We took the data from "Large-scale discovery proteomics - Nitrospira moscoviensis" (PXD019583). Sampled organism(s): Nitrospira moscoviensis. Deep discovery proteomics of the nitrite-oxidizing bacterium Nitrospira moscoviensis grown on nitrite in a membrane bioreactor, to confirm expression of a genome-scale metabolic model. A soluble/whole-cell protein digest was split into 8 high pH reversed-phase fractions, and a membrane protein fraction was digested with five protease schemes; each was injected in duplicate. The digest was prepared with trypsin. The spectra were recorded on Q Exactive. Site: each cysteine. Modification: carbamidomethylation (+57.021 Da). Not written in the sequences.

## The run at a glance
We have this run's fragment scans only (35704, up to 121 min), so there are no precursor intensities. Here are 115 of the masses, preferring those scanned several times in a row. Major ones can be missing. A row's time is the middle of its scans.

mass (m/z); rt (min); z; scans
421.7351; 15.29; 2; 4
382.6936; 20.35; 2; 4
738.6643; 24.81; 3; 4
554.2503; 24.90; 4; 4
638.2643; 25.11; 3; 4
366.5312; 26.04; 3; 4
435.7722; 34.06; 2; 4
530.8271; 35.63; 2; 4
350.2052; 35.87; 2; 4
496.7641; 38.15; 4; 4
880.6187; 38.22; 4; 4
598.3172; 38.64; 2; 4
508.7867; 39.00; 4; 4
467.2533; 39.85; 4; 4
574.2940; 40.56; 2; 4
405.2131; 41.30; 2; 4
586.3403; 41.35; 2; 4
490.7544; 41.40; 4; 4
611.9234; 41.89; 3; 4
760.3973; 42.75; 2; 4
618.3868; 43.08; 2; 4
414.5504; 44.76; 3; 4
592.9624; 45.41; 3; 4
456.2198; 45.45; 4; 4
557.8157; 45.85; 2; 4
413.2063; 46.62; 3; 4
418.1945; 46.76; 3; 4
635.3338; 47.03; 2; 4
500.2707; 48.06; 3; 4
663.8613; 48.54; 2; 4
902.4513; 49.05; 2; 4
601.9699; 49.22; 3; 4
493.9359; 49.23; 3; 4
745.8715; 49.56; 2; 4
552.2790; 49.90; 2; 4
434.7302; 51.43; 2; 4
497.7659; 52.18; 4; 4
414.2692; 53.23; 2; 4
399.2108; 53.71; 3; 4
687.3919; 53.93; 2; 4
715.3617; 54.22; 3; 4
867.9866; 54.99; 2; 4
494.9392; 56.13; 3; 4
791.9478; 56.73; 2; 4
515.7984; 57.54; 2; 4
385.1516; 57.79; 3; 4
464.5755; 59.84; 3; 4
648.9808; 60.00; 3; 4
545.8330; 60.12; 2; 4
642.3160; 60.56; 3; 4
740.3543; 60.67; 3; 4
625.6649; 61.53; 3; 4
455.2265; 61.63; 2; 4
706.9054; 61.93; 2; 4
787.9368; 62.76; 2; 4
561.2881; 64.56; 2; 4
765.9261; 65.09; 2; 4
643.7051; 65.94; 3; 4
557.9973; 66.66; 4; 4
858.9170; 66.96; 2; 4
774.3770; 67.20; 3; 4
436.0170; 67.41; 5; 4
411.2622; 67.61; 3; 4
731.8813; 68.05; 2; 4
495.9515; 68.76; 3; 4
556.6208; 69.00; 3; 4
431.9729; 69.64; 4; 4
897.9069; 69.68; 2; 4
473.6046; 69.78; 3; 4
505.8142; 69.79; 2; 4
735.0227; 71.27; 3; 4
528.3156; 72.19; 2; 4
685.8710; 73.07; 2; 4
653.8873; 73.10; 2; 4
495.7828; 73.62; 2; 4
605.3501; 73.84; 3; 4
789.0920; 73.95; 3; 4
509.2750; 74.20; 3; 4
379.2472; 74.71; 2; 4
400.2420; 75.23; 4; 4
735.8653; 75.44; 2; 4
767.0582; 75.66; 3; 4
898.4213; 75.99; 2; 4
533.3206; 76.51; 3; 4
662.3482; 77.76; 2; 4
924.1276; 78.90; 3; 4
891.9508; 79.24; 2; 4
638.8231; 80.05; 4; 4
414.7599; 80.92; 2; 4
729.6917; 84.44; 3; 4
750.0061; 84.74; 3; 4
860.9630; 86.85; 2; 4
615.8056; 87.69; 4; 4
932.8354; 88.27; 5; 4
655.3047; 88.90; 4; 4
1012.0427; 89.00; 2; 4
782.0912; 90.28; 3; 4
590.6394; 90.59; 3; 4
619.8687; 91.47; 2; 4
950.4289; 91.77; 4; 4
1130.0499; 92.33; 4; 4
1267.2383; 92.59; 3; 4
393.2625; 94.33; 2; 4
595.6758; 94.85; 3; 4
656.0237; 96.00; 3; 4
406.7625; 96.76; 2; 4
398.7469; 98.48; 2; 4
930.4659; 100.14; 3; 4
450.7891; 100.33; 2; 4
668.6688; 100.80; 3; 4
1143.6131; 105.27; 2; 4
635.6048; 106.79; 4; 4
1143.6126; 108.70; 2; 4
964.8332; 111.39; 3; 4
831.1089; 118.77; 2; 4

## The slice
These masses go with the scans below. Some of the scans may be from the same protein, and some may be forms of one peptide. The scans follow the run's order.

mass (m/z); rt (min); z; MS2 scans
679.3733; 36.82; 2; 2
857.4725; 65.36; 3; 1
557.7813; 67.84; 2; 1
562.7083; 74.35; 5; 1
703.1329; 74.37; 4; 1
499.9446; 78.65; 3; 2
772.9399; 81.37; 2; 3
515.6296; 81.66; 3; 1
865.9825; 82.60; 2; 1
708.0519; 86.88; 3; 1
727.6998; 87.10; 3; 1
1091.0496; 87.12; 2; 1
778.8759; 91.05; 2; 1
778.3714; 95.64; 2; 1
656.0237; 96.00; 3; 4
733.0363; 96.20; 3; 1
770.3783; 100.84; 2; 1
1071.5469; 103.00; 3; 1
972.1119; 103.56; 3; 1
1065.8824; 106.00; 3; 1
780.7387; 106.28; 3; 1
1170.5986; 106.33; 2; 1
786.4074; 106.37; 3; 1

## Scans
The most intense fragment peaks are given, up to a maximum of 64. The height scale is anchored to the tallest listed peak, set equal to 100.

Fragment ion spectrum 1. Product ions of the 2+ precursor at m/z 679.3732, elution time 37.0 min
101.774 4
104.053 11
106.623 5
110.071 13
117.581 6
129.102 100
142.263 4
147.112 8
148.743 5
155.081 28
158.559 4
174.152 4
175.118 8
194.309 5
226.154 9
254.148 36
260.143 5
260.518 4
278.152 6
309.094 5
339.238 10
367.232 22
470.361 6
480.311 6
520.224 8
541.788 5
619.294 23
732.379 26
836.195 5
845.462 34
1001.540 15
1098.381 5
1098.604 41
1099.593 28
Matched peaks: 175.118 is y1 +R; 520.224 is y4 +NCA; 619.294 is y5 +V; 732.379 is y6 +I; 845.462 is y7 +L; 1098.604 is y10 +PGV; 260.143 is b2 +MK; 254.148 is int. PGV; 367.232 is int. PGVL; 104.053 is immonium M
Candidates, best first: {"MKPGVLIVNCAR": "99%"}

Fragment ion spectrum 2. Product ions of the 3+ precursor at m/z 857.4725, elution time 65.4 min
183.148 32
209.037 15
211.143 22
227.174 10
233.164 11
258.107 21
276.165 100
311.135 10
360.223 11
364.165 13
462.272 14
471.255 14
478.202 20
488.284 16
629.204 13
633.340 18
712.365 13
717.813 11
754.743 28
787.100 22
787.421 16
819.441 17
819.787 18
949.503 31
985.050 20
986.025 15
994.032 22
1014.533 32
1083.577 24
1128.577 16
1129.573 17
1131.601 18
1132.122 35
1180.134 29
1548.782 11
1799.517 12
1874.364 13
Matched peaks: 276.165 is y2 +TR; 949.503 is y18^2; 1131.601 is y22^2; 754.743 is y22^3; 1180.134 is y23^2 +P; 819.441 is y24^3 +P; 211.143 is b2 +IP; 183.148 is a2; 488.284 is int. PPPPV
Candidates, best first: {"IPPPPVAPPGTVLPPAPRPPETDTR at M+1": "60%", "other": "40%"}

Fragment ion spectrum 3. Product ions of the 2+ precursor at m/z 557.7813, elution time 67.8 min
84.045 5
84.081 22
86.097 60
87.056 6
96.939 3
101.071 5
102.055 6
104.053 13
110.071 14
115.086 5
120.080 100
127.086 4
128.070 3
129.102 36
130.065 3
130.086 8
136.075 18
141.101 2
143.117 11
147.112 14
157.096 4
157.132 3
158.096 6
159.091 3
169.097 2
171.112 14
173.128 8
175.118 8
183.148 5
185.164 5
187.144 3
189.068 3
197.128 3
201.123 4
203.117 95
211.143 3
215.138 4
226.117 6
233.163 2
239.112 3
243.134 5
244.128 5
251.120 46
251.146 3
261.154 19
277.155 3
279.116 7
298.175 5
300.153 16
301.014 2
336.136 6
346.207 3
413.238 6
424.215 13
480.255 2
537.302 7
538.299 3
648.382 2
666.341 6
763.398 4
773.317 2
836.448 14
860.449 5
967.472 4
Matched peaks: 147.112 is y1 +K; 261.154 is y2 +N; 424.215 is y3 +Y; 537.302 is y4 +L; 666.341 is y5 +E; 836.448 is y7 +GL; 279.116 is b2 +FM; 336.136 is b3 +G; 129.102 is y1-H2O; 130.086 is y1-NH3; 244.128 is y2-NH3; 251.120 is a2; 143.117 is int. GL-CO; 171.112 is int. GL; 189.068 is int. MG; 215.138 is int. LE-CO; 243.134 is int. LE; 277.155 is int. LY; 300.153 is int. GLE; 413.238 is int. GLEL; 84.045 is immonium E-H2O; 84.081 is immonium K-NH3; 86.097 is immonium L/I; 87.056 is immonium N; 102.055 is immonium E; 104.053 is immonium M; 120.080 is immonium F; 136.075 is immonium Y
Candidates, best first: {"FMGLELYNK": "99%"}

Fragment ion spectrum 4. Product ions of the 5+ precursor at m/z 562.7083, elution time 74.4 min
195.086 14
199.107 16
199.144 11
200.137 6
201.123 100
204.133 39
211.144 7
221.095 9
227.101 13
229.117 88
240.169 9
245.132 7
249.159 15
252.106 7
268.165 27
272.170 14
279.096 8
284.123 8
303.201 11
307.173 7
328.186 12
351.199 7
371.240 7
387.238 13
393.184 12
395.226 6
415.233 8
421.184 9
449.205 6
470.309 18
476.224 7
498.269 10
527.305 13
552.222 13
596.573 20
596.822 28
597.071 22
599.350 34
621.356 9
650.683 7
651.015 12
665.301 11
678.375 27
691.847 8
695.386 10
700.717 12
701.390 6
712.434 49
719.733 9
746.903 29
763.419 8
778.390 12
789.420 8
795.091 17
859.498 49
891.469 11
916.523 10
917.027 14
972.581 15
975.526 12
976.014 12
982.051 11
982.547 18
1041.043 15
Matched peaks: 204.133 is y2 +GK; 303.201 is y3 +V; 621.356 is y12^2; 678.375 is y13^2 +N; 746.903 is y14^2 +H; 498.269 is y14^3; 916.523 is y17^2 +LLI; 982.051 is y18^2 +M; 700.717 is y19^3 +H; 719.733 is y20^3 +G; 795.091 is y22^3 +PE; 229.117 is b2 +VE; 328.186 is b3 +V; 201.123 is a2; 284.123 is int. PEG; 421.184 is int. PEGH; 552.222 is int. PEGHM; 665.301 is int. PEGHML; 917.027 is y17^2+i; 982.547 is y18^2+i
Candidates, best first: {"VEVVPEGHMLLIHNIDRPGVIGMVGK": "90%"}

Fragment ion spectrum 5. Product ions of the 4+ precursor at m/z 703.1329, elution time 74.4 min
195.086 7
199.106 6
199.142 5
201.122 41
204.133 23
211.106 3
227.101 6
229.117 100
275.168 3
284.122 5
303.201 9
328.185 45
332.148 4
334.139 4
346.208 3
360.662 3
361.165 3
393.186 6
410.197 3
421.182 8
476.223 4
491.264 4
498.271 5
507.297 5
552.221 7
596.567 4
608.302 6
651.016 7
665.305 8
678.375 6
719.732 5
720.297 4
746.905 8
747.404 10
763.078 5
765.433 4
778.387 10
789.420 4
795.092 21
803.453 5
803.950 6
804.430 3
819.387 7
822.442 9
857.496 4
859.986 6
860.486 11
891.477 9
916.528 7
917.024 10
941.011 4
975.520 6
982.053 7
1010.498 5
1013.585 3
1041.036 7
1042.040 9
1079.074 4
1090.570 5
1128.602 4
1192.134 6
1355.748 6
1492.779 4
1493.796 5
Same neutral mass as scan 4, at another charge and at about the same time. The peaks in common include scan 4's y3, y13^2, y14^2, y14^3, y17^2, y18^2, y20^3 and y22^3.
Matched peaks: 204.133 is y2 +GK; 303.201 is y3 +V; 491.264 is y5 +GM; 857.496 is y9; 1013.585 is y10 +R; 507.297 is y10^2; 1128.602 is y11 +D; 1355.748 is y13 +NI; 678.375 is y13^2; 1492.779 is y14 +H; 746.905 is y14^2; 498.271 is y14^3; 803.453 is y15^2 +I; 859.986 is y16^2 +L; 916.528 is y17^2 +L; 982.053 is y18^2 +M; 1079.074 is y20^2 +GH; 719.732 is y20^3; 1192.134 is y22^2 +PE; 795.092 is y22^3; 229.117 is b2 +VE; 328.185 is b3 +V; 211.106 is b2-H2O; 201.122 is a2; 195.086 is int. GH; 199.106 is int. PE-CO; 199.142 is int. VV; 227.101 is int. PE; 284.122 is int. PEG; 421.182 is int. PEGH; 552.221 is int. PEGHM; 665.305 is int. PEGHML; 747.404 is y14^2+i; 803.950 is y15^2+i; 860.486 is y16^2+i; 917.024 is y17^2+i
Candidates, best first: {"VEVVPEGHMLLIHNIDRPGVIGMVGK": "99%"}

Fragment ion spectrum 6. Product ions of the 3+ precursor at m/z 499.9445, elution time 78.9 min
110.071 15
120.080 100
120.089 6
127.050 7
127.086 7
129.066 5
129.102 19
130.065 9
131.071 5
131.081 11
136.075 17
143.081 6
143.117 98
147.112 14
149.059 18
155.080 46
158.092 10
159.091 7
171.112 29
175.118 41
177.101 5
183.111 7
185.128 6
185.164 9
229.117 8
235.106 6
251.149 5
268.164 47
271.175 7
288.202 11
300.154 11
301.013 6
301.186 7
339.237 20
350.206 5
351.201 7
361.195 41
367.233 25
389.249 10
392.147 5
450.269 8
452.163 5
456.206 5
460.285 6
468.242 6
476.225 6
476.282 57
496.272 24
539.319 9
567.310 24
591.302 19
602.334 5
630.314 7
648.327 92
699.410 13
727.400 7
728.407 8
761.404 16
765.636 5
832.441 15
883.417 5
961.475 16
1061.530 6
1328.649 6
Matched peaks: 175.118 is y1 +R; 288.202 is y2 +L; 389.249 is y3 +T; 476.282 is y4 +S; 591.302 is y5 +D; 648.327 is y6 +G; 761.404 is y7 +L; 832.441 is y8 +A; 961.475 is y9 +E; 171.112 is b2 +AV; 268.164 is b3 +P; 158.092 is y1-NH3; 271.175 is y2-NH3; 630.314 is y6-H2O; 143.117 is a2; 127.086 is int. PG-CO; 155.080 is int. PG; 185.128 is int. AL; 229.117 is int. VE; 300.154 is int. VEA; 367.233 is int. VPGL; 496.272 is int. PGLVE; 567.310 is int. PGLVEA
Candidates, best first: {"AVPGLVEALGDSTLR": "99%"}

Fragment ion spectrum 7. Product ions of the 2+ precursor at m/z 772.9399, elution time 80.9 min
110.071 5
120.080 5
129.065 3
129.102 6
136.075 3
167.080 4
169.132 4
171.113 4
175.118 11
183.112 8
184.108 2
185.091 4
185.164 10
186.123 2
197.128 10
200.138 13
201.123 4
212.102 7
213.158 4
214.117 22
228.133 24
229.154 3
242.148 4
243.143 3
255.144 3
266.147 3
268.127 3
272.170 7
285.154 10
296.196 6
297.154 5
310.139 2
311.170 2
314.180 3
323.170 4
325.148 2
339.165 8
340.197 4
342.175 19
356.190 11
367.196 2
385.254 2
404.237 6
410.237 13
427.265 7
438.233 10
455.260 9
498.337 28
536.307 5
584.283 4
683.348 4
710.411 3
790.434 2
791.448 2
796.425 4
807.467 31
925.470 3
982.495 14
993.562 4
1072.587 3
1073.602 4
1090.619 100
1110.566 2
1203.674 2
Matched peaks: 175.118 is y1 +R; 272.170 is y2 +P; 385.254 is y3 +L; 498.337 is y4 +L; 710.411 is y6 +PD; 807.467 is y7 +P; 404.237 is y7^2; 993.562 is y9 +SV; 1090.619 is y10 +P; 129.065 is b2 +GA; 228.133 is b3 +V; 342.175 is b4 +N; 455.260 is b5 +I; 255.144 is y2-NH3; 790.434 is y7-NH3; 1073.602 is y10-NH3; 325.148 is b4-NH3; 438.233 is b5-NH3; 200.138 is a3; 314.180 is a4; 427.265 is a5; 167.080 is int. PS-H2O; 169.132 is int. VP-CO; 171.113 is int. AV; 185.091 is int. PS; 186.123 is int. VN-CO; 197.128 is int. VP; 214.117 is int. VN; 285.154 is int. AVN; 310.139 is int. PPD; 536.307 is int. PPDLL
Candidates, best first: {"GAVNIPSVPPDLLPR": "99%"}

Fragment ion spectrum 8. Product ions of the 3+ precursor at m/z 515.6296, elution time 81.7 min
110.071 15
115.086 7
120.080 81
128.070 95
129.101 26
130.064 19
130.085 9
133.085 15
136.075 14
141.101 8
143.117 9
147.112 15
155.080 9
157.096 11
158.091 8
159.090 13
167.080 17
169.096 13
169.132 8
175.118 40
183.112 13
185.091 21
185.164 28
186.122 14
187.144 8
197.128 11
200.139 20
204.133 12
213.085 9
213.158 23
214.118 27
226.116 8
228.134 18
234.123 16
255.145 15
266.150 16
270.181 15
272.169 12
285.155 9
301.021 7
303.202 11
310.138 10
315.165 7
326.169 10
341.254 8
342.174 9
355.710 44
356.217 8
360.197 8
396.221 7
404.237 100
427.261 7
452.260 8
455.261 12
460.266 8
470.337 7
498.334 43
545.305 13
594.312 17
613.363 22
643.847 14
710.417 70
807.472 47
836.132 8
The same neutral mass as scan 7, in a different charge state. The peaks in common include that scan's b4, b5, y1, y2, y4, y6, y7 and y7^2.
Matched peaks: 175.118 is y1 +R; 272.169 is y2 +P; 498.334 is y4 +LL; 613.363 is y5 +D; 710.417 is y6 +P; 355.710 is y6^2; 807.472 is y7 +P; 404.237 is y7^2; 228.134 is b3 +GAV; 342.174 is b4 +N; 455.261 is b5 +I; 158.091 is y1-NH3; 255.145 is y2-NH3; 200.139 is a3; 427.261 is a5; 285.155 is int. AVN; 310.138 is int. PPD; 326.169 is int. PDL
Candidates, best first: {"GAVNIPSVPPDLLPR": "99%"}

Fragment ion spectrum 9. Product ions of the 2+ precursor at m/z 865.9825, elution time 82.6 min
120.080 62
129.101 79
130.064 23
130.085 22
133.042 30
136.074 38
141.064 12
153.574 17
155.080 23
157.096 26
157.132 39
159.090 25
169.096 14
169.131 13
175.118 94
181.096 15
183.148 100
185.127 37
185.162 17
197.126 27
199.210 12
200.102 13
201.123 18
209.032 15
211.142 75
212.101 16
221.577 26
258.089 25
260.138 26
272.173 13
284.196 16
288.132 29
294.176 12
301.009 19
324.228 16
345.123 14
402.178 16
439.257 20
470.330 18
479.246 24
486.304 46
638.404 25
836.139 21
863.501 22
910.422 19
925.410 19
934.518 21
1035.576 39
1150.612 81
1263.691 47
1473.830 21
Matched peaks: 175.118 is y1 +R; 486.304 is y4 +PIT; 863.501 is y7 +YTL; 934.518 is y8 +A; 1035.576 is y9 +T; 1150.612 is y10 +D; 1263.691 is y11 +I; 1473.830 is y13 +PI; 157.096 is b2 +GV; 129.101 is a2; 324.228 is int. PII; 439.257 is int. PIID; 136.074 is immonium Y
Candidates, best first: {"GVTPIIDTAYTLPITR": "99%"}

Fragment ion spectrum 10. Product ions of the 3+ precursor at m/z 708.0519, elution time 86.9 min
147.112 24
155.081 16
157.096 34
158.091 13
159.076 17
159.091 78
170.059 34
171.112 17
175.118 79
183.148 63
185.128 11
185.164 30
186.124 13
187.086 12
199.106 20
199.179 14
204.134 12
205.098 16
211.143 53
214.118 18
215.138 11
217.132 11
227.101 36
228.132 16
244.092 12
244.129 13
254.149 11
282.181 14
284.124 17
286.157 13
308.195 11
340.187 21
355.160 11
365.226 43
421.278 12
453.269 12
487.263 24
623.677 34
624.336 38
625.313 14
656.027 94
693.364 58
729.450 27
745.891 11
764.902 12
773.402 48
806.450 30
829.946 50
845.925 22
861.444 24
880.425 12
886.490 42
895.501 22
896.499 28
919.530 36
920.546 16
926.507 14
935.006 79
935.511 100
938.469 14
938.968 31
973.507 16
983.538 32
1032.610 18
Matched peaks: 175.118 is y1 +R; 729.450 is y5; 365.226 is y5^2; 973.507 is y7 +ED; 487.263 is y7^2; 773.402 is y12^2; 829.946 is y13^2 +I; 886.490 is y14^2 +L; 935.006 is y15^2 +P; 623.677 is y15^3; 983.538 is y16^2 +P; 656.027 is y16^3; 157.096 is b2 +GV; 254.149 is b3 +P; 158.091 is y1-NH3; 926.507 is y15-NH3^2; 308.195 is int. PPL; 421.278 is int. PPLI; 453.269 is int. PLIE; 159.091 is immonium W; 935.511 is y15^2+i
Candidates, best first: {"GVPPLIESLKDEDWLVRR": "90%"}

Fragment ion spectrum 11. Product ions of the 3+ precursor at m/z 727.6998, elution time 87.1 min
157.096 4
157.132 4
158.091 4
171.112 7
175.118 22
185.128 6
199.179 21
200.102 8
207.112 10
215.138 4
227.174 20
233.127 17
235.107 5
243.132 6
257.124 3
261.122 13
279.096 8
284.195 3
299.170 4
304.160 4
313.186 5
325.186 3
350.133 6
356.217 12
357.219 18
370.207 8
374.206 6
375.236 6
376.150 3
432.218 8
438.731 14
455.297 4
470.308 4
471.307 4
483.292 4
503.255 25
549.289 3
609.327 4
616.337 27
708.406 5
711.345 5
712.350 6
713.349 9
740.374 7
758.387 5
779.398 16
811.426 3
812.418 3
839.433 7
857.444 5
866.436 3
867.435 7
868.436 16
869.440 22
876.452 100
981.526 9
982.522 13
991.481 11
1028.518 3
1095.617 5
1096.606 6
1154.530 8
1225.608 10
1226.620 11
Matched peaks: 175.118 is y1 +R; 304.160 is y2 +E; 432.218 is y3 +Q; 503.255 is y4 +A; 616.337 is y5 +L; 779.398 is y6 +Y; 876.452 is y7 +P; 438.731 is y7^2; 991.481 is y8 +D; 1154.530 is y9 +Y; 185.128 is b2 +LA; 313.186 is b3 +Q; 370.207 is b4 +G; 483.292 is b5 +I; 758.387 is b8 +GMS; 857.444 is b9 +V; 158.091 is y1-NH3; 740.374 is b8-H2O; 839.433 is b9-H2O; 157.132 is a2; 455.297 is a5; 171.112 is int. GI; 200.102 is int. AQ; 207.112 is int. AY-CO; 233.127 is int. PY-CO; 235.107 is int. AY; 257.124 is int. AQG; 261.122 is int. PY; 279.096 is int. YD; 299.170 is int. QGI; 350.133 is int. AYD; 374.206 is int. PYL; 376.150 is int. YDP
Candidates, best first: {"LAQGIGMSVVAYDPYLAQER": "99%"}

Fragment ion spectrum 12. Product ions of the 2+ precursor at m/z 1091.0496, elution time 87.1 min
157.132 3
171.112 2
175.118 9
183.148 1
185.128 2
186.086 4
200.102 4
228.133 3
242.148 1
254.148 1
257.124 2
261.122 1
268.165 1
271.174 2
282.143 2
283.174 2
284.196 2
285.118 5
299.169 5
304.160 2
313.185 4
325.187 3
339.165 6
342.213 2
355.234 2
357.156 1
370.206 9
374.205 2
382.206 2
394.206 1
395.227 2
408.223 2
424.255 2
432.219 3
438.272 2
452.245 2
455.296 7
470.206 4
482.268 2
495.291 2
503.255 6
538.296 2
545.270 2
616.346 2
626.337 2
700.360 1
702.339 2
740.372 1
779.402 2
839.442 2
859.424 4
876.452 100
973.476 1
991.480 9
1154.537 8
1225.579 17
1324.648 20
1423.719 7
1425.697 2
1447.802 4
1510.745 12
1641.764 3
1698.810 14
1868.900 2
The same neutral mass as scan 11, at another charge and at about the same time. Recurring here: that scan's y1, y2, y3, y4, y6, y7, y8 and y9.
Matched peaks: 175.118 is y1 +R; 304.160 is y2 +E; 432.219 is y3 +Q; 503.255 is y4 +A; 779.402 is y6 +YL; 876.452 is y7 +P; 991.480 is y8 +D; 1154.537 is y9 +Y; 1225.579 is y10 +A; 1324.648 is y11 +V; 1423.719 is y12 +V; 1510.745 is y13 +S; 1698.810 is y15 +GM; 1868.900 is y17 +GI; 185.128 is b2 +LA; 313.185 is b3 +Q; 370.206 is b4 +G; 859.424 is y7-NH3; 973.476 is y8-H2O; 740.372 is b8-H2O; 839.442 is b9-H2O; 157.132 is a2; 342.213 is a4; 171.112 is int. GI; 186.086 is int. QG; 200.102 is int. AQ; 228.133 is int. GIG; 257.124 is int. AQG; 261.122 is int. PY; 299.169 is int. QGI; 374.205 is int. PYL; 702.339 is int. PYLAQE
Candidates, best first: {"LAQGIGMSVVAYDPYLAQER": "99%"}

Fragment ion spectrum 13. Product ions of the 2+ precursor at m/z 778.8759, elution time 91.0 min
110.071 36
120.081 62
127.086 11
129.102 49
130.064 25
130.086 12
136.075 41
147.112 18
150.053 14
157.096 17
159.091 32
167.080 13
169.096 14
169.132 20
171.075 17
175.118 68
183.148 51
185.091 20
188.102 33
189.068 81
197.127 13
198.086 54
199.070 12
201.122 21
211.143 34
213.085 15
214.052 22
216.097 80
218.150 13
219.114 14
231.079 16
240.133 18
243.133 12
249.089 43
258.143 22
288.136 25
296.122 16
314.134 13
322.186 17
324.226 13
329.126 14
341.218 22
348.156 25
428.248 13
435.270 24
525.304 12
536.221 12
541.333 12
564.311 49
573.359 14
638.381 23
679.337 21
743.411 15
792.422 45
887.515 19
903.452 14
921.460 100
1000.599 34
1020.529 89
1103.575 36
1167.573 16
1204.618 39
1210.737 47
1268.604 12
Matched peaks: 175.118 is y1 +R; 322.186 is y2 +F; 435.270 is y3 +L; 564.311 is y4 +E; 679.337 is y5 +D; 792.422 is y6 +L; 921.460 is y7 +E; 1020.529 is y8 +V; 1167.573 is y9 +M[+15.9949]; 1268.604 is y10 +T; 189.068 is b2 +MG; 288.136 is b3 +V; 536.221 is b5 +TM[+15.9949]; 903.452 is y7-H2O; 1103.575 is y9-CH4SO; 1204.618 is y10-CH4SO; 240.133 is int. GVT-H2O; 258.143 is int. GVT; 348.156 is int. VTM[+15.9949]; 120.081 is immonium F
Candidates, best first: {"MGVTM[+15.9949]VELDELFR at M+1": "99%"}

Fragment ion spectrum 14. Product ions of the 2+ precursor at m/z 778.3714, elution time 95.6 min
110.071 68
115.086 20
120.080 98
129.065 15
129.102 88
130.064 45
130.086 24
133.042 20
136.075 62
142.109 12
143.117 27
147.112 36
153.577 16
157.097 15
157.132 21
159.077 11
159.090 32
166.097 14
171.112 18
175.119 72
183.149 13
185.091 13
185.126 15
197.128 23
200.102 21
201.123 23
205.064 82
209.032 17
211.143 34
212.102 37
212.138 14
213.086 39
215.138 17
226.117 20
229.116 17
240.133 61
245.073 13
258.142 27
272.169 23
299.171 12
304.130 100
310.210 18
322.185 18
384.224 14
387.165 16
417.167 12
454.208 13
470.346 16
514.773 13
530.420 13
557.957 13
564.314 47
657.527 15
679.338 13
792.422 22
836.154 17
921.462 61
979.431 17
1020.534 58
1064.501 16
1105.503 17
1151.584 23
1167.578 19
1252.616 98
Matched peaks: 175.119 is y1 +R; 322.185 is y2 +F; 564.314 is y4 +EL; 679.338 is y5 +D; 792.422 is y6 +L; 921.462 is y7 +E; 1020.534 is y8 +V; 1151.584 is y9 +M; 1252.616 is y10 +T; 205.064 is b2 +M[+15.9949]G; 304.130 is b3 +V; 240.133 is b3-CH4SO; 387.165 is b4-H2O; 258.142 is int. GVT; 120.080 is immonium F
Candidates, best first: {"M[+15.9949]GVTMVELDELFR": "99%"}

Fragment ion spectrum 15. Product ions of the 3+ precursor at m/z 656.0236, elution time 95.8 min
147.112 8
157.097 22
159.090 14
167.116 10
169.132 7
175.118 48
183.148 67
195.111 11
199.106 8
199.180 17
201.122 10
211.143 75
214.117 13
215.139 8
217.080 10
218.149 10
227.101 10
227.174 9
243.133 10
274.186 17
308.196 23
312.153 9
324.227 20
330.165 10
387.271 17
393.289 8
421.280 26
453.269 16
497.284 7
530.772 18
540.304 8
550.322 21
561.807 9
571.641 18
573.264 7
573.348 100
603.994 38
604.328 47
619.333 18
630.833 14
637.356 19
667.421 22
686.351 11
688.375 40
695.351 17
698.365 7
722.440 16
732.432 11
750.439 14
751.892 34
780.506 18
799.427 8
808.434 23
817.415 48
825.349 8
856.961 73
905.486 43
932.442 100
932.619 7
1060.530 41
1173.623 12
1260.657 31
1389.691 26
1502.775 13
Relative to scan 10, this peptide measures about 156.08 Da lighter. Recurring here: that scan's b2 and y1. Moved by the same mass, divided by the ion's charge: that scan's y7 to 817.415 (y6 here), y12^2 to 695.351 (y11^2 here), y13^2 to 751.892 (y12^2 here), y14^2 to 808.434 (y13^2 here), y15^2 to 856.961 (y14^2 here).
Matched peaks: 175.118 is y1 +R; 274.186 is y2 +V; 387.271 is y3 +L; 573.348 is y4 +W; 688.375 is y5 +D; 817.415 is y6 +E; 932.442 is y7 +D; 1060.530 is y8 +K; 530.772 is y8^2; 1173.623 is y9 +L; 1260.657 is y10 +S; 630.833 is y10^2; 1389.691 is y11 +E; 695.351 is y11^2; 1502.775 is y12 +I; 751.892 is y12^2; 808.434 is y13^2 +L; 856.961 is y14^2 +P; 571.641 is y14^3; 905.486 is y15^2 +P; 603.994 is y15^3; 157.097 is b2 +GV; 686.351 is y11-H2O^2; 799.427 is y13-H2O^2; 167.116 is int. PP-CO; 183.148 is int. PL-CO; 195.111 is int. PP; 199.180 is int. LI-CO; 201.122 is int. SL; 211.143 is int. PL; 215.139 is int. IE-CO; 217.080 is int. ES; 227.174 is int. LI; 243.133 is int. IE; 308.196 is int. PPL; 312.153 is int. IES-H2O; 324.227 is int. PLI; 330.165 is int. IES; 421.280 is int. PPLI; 453.269 is int. PLIE; 540.304 is int. PLIES; 550.322 is int. PPLIE; 637.356 is int. PPLIES; 159.090 is immonium W; 604.328 is y15^3+i
Candidates, best first: {"GVPPLIESLKDEDWLVR": "99%"}

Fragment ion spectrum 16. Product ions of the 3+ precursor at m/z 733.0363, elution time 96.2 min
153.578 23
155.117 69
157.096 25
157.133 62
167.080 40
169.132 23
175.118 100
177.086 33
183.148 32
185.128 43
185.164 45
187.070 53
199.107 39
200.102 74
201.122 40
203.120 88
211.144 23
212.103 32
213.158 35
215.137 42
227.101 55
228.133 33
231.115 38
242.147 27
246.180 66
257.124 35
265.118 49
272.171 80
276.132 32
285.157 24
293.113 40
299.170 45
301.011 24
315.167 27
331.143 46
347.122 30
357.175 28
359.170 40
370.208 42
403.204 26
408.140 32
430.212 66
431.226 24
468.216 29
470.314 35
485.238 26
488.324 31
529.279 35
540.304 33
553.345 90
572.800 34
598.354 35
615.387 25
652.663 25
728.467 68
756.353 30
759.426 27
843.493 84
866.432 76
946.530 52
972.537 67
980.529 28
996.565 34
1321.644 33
Compared with scan 12, the neutral mass is about 16.00 Da heavier. Shared peaks include scan 12's b2, b4 and y1.
Matched peaks: 175.118 is y1 +R; 185.128 is b2 +LA; 370.208 is b4 +QG; 540.304 is b6 +IG; 1321.644 is b13; 485.238 is y4-H2O; 430.212 is y7-NH3^2; 157.133 is a2
Candidates, best first: {"LAQGIGM[+15.9949]SVVAYDPYLAQER": "90%"}

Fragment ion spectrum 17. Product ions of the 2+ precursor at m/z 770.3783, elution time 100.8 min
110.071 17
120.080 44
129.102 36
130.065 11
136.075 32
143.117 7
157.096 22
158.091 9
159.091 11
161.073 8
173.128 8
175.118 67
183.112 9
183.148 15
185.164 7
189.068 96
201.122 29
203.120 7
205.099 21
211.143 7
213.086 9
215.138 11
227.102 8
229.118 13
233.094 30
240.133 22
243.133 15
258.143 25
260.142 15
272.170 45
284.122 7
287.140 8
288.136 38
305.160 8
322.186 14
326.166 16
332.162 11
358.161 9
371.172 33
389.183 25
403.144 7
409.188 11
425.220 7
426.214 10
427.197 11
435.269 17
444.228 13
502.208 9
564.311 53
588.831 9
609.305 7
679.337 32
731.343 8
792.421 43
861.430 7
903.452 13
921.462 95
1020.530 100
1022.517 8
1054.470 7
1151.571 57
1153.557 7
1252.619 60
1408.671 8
Against scan 14, the neutral mass is about 15.99 Da lighter. The peaks in common include that scan's y2, y4, y5, y6, y7, y8, y9 and y10. Moved by the same mass: that scan's b3 to 288.136.
Matched peaks: 175.118 is y1 +R; 322.186 is y2 +F; 435.269 is y3 +L; 564.311 is y4 +E; 679.337 is y5 +D; 792.421 is y6 +L; 921.462 is y7 +E; 1020.530 is y8 +V; 1151.571 is y9 +M; 1252.619 is y10 +T; 189.068 is b2 +MG; 288.136 is b3 +V; 389.183 is b4 +T; 158.091 is y1-NH3; 305.160 is y2-NH3; 903.452 is y7-H2O; 371.172 is b4-H2O; 502.208 is b5-H2O; 161.073 is a2; 260.142 is a3; 129.102 is int. GV-CO; 157.096 is int. GV; 173.128 is int. VT-CO; 183.112 is int. VT-H2O; 201.122 is int. VT; 205.099 is int. TM-CO; 215.138 is int. EL-CO; 229.118 is int. VE; 233.094 is int. TM; 240.133 is int. GVT-H2O; 243.133 is int. EL; 258.143 is int. GVT; 332.162 is int. VTM; 358.161 is int. ELD; 120.080 is immonium F
Candidates, best first: {"MGVTMVELDELFR": "99%"}

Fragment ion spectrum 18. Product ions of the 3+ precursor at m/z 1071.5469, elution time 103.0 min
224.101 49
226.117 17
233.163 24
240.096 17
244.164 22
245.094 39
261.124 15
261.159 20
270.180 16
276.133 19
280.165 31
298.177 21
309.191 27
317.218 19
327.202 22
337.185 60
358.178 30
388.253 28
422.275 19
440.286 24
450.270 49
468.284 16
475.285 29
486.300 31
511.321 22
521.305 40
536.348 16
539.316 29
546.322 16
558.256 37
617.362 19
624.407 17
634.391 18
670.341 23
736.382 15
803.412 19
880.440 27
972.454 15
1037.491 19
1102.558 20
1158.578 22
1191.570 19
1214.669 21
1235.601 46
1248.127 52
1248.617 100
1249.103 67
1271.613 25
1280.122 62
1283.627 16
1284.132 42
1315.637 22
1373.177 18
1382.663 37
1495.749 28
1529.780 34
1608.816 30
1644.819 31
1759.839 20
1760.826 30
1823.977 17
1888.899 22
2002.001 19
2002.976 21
Matched peaks: 317.218 is y3 +LGK; 388.253 is y4 +A; 475.285 is y5 +S; 546.322 is y6 +A; 617.362 is y7 +A; 1214.669 is y12; 1529.780 is y14 +EW; 1644.819 is y15 +D; 1759.839 is y16 +D; 880.440 is y16^2; 1888.899 is y17 +E; 2002.001 is y18 +L; 1280.122 is y23^2; 1315.637 is y24^2 +A; 468.284 is b5; 1248.127 is y23-CH4SO^2; 1271.613 is y23-NH3^2; 337.185 is b4-H2O; 450.270 is b5-H2O; 634.391 is b7-H2O; 1495.749 is b28-NH3^2; 440.286 is a5; 280.165 is int. PSI-H2O; 298.177 is int. PSI; 358.178 is int. PM[+15.9949]L; 558.256 is int. PM[+15.9949]LEA
Candidates, best first: {"IGPSILAPM[+15.9949]LEALEDDEWAIREQAASALGK at M+2": "90%"}

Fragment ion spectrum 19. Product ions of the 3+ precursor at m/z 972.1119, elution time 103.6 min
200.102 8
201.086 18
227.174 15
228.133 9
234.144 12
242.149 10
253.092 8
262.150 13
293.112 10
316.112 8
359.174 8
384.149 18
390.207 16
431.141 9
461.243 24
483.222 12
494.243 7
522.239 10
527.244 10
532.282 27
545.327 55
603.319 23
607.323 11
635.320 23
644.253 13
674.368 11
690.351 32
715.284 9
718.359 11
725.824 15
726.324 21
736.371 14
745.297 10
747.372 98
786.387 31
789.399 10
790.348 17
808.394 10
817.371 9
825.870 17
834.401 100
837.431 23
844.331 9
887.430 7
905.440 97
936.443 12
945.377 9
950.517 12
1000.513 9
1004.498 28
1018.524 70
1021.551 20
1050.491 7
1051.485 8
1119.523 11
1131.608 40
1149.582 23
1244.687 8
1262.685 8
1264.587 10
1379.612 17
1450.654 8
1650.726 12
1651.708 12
Matched peaks: 234.144 is y2 +SK; 545.327 is y5 +PTI; 674.368 is y6 +E; 837.431 is y7 +Y; 950.517 is y8 +L; 1021.551 is y9 +A; 1262.685 is y11 +IQ; 1131.608 is y10-H2O; 1244.687 is y11-H2O
Candidates, best first: {"DGSYSFYFSDPDGN[+0.9840]VIQALYEPTISK": "70%", "DGSYSFYFSDPDGNVIQALYEPTISK at M+1": "20%"}
Either deamidation, or the instrument picked a heavier isotope.

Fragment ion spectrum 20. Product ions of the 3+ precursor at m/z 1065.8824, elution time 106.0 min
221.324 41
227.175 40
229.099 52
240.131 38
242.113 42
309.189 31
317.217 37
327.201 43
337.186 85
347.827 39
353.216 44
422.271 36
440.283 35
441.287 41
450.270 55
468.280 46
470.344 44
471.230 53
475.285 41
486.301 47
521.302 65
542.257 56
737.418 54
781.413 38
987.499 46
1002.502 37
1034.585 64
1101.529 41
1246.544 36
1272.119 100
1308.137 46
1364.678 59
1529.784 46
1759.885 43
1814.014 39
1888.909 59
Matched peaks: 317.217 is y3 +LGK; 475.285 is y5 +SA; 309.189 is y7^2 +AA; 1529.784 is y14; 1759.885 is y16 +DD; 1888.909 is y17 +E; 1101.529 is y20^2 +EAL; 1272.119 is y23^2 +PML; 468.280 is b5; 337.186 is b4-H2O; 450.270 is b5-H2O; 440.283 is a5; 242.113 is int. GPS
Candidates, best first: {"IGPSILAPMLEALEDDEWAIREQAASALGK at M+1": "90%"}

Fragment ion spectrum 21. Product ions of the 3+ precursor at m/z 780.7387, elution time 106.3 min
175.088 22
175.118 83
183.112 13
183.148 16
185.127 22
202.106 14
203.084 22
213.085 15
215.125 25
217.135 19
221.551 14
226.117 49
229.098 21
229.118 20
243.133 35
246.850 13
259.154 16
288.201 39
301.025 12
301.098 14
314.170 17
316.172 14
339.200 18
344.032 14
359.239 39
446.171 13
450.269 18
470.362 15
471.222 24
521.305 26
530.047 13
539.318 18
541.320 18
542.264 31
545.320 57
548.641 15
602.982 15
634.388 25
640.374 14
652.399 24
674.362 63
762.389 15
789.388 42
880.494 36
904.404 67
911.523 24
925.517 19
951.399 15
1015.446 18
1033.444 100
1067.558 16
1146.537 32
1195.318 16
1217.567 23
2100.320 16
Matched peaks: 175.118 is y1 +R; 288.201 is y2 +I; 359.239 is y3 +A; 545.320 is y4 +W; 674.362 is y5 +E; 789.388 is y6 +D; 904.404 is y7 +D; 1033.444 is y8 +E; 1146.537 is y9 +L; 1217.567 is y10 +A; 652.399 is b7; 880.494 is b9 +PM; 1015.446 is y8-H2O; 450.269 is b5-H2O; 634.388 is b7-H2O; 185.127 is int. LA; 229.098 is int. PM; 243.133 is int. LE; 314.170 is int. LEA; 471.222 is int. PMLE; 542.264 is int. PMLEA
Candidates, best first: {"IGPSILAPMLEALEDDEWAIR at M+1": "85%", "other": "15%"}

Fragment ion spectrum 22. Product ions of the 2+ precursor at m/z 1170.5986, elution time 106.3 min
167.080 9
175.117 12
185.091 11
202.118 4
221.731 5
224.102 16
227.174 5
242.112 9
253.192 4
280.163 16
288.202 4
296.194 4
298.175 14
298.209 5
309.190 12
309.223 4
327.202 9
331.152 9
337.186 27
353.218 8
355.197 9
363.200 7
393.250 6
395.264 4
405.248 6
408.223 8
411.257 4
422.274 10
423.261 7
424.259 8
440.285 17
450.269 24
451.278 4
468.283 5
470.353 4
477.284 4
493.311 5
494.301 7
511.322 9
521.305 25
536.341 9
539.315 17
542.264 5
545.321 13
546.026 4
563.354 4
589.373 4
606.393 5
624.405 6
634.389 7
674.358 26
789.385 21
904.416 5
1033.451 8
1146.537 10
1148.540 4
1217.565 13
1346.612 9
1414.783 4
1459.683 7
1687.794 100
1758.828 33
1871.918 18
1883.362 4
Matched peaks: 175.117 is y1 +R; 288.202 is y2 +I; 545.321 is y4 +WA; 674.358 is y5 +E; 789.385 is y6 +D; 904.416 is y7 +D; 1033.451 is y8 +E; 1146.537 is y9 +L; 1217.565 is y10 +A; 1346.612 is y11 +E; 1459.683 is y12 +L; 1687.794 is y14 +PM; 1758.828 is y15 +A; 1871.918 is y16 +L; 355.197 is b4; 468.283 is b5 +I; 337.186 is b4-H2O; 450.269 is b5-H2O; 563.354 is b6-H2O; 634.389 is b7-H2O; 327.202 is a4; 440.285 is a5; 167.080 is int. PS-H2O; 185.091 is int. PS; 224.102 is int. GPS-H2O; 227.174 is int. IL; 242.112 is int. GPS; 280.163 is int. PSI-H2O; 298.175 is int. PSI; 298.209 is int. ILA; 395.264 is int. ILAP; 411.257 is int. PSIL; 542.264 is int. PMLEA
Candidates, best first: {"IGPSILAPMLEALEDDEWAIR at M+1": "99%"}

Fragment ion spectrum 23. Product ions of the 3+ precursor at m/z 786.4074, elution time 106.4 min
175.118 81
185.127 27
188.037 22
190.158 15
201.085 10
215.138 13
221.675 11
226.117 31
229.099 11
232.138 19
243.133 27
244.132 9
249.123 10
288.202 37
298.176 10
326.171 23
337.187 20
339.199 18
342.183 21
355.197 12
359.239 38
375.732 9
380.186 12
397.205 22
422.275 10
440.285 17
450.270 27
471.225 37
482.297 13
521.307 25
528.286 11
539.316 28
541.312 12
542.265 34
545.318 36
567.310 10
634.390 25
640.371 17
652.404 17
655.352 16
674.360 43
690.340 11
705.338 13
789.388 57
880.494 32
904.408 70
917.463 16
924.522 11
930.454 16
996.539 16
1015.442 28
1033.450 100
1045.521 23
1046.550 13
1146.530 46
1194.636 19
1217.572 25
Matched peaks: 175.118 is y1 +R; 288.202 is y2 +I; 359.239 is y3 +A; 545.318 is y4 +W; 674.360 is y5 +E; 789.388 is y6 +D; 904.408 is y7 +D; 1033.450 is y8 +E; 1146.530 is y9 +L; 1217.572 is y10 +A; 355.197 is b4; 652.404 is b7 +ILA; 528.286 is y4-NH3; 1015.442 is y8-H2O; 337.187 is b4-H2O; 450.270 is b5-H2O; 634.390 is b7-H2O; 185.127 is int. LA; 201.085 is int. EA; 215.138 is int. LE-CO; 243.133 is int. LE; 298.176 is int. PSI; 482.297 is int. PSILA
Candidates, best first: {"IGPSILAPM[+15.9949]LEALEDDEWAIR at M+2": "85%", "other": "15%"}

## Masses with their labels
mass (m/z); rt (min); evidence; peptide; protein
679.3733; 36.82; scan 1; MKPGVLIVNCAR; serA
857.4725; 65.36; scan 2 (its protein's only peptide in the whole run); IPPPPVAPPGTVLPPAPRPPETDTR at M+1 (uncertain); Putative Surface antigen (D15) (A0A0K2GEB4), if the peptide is right (rests on one peptide)
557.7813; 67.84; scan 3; FMGLELYNK; serA
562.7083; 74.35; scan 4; VEVVPEGHMLLIHNIDRPGVIGMVGK; serA
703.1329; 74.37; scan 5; VEVVPEGHMLLIHNIDRPGVIGMVGK; serA
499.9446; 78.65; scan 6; AVPGLVEALGDSTLR; HEAT repeat domain-containing protein (A0A0K2GIV2)
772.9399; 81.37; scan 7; GAVNIPSVPPDLLPR; serA
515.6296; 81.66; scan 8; GAVNIPSVPPDLLPR; serA
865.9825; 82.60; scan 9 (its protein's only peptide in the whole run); GVTPIIDTAYTLPITR; Putative Surface antigen (D15) (A0A0K2GEB4) (rests on one peptide)
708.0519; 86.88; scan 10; GVPPLIESLKDEDWLVRR; HEAT repeat domain-containing protein (A0A0K2GIV2)
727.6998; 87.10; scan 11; LAQGIGMSVVAYDPYLAQER; serA
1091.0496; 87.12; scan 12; LAQGIGMSVVAYDPYLAQER; serA
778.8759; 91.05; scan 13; MGVTM[+15.9949]VELDELFR at M+1; serA
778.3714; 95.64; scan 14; M[+15.9949]GVTMVELDELFR; serA
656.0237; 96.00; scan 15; GVPPLIESLKDEDWLVR; HEAT repeat domain-containing protein (A0A0K2GIV2)
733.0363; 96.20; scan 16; LAQGIGM[+15.9949]SVVAYDPYLAQER; serA
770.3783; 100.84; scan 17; MGVTMVELDELFR; serA
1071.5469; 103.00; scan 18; IGPSILAPM[+15.9949]LEALEDDEWAIREQAASALGK at M+2; HEAT repeat domain-containing protein (A0A0K2GIV2)
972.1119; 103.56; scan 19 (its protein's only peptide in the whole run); DGSYSFYFSDPDGN[+0.9840]VIQALYEPTISK (uncertain); Putative Glutathione transferase FosA (A0A0K2GJ72) (rests on one peptide)
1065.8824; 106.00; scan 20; IGPSILAPMLEALEDDEWAIREQAASALGK at M+1; HEAT repeat domain-containing protein (A0A0K2GIV2)
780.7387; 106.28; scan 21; IGPSILAPMLEALEDDEWAIR at M+1; HEAT repeat domain-containing protein (A0A0K2GIV2)
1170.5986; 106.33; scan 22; IGPSILAPMLEALEDDEWAIR at M+1; HEAT repeat domain-containing protein (A0A0K2GIV2)
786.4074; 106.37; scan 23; IGPSILAPM[+15.9949]LEALEDDEWAIR at M+2; HEAT repeat domain-containing protein (A0A0K2GIV2)

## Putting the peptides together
- Scans 1, 3, 4, 5, 7, 8, 11, 12, 13, 14, 16 and 17: 6 peptides of D-3-phosphoglycerate dehydrogenase (serA, A0A0K2GHQ9). These scans cover residues 136-144, 161-180, 184-196, 223-234, 313-327 and 450-475 of its 531 residues.
- Scans 6, 10, 15, 18, 20, 21, 22 and 23: 5 peptides of HEAT repeat domain-containing protein (NITMOv2_4496, A0A0K2GIV2). These scans cover residues 65-94, 131-145 and 191-208 of its 254 residues.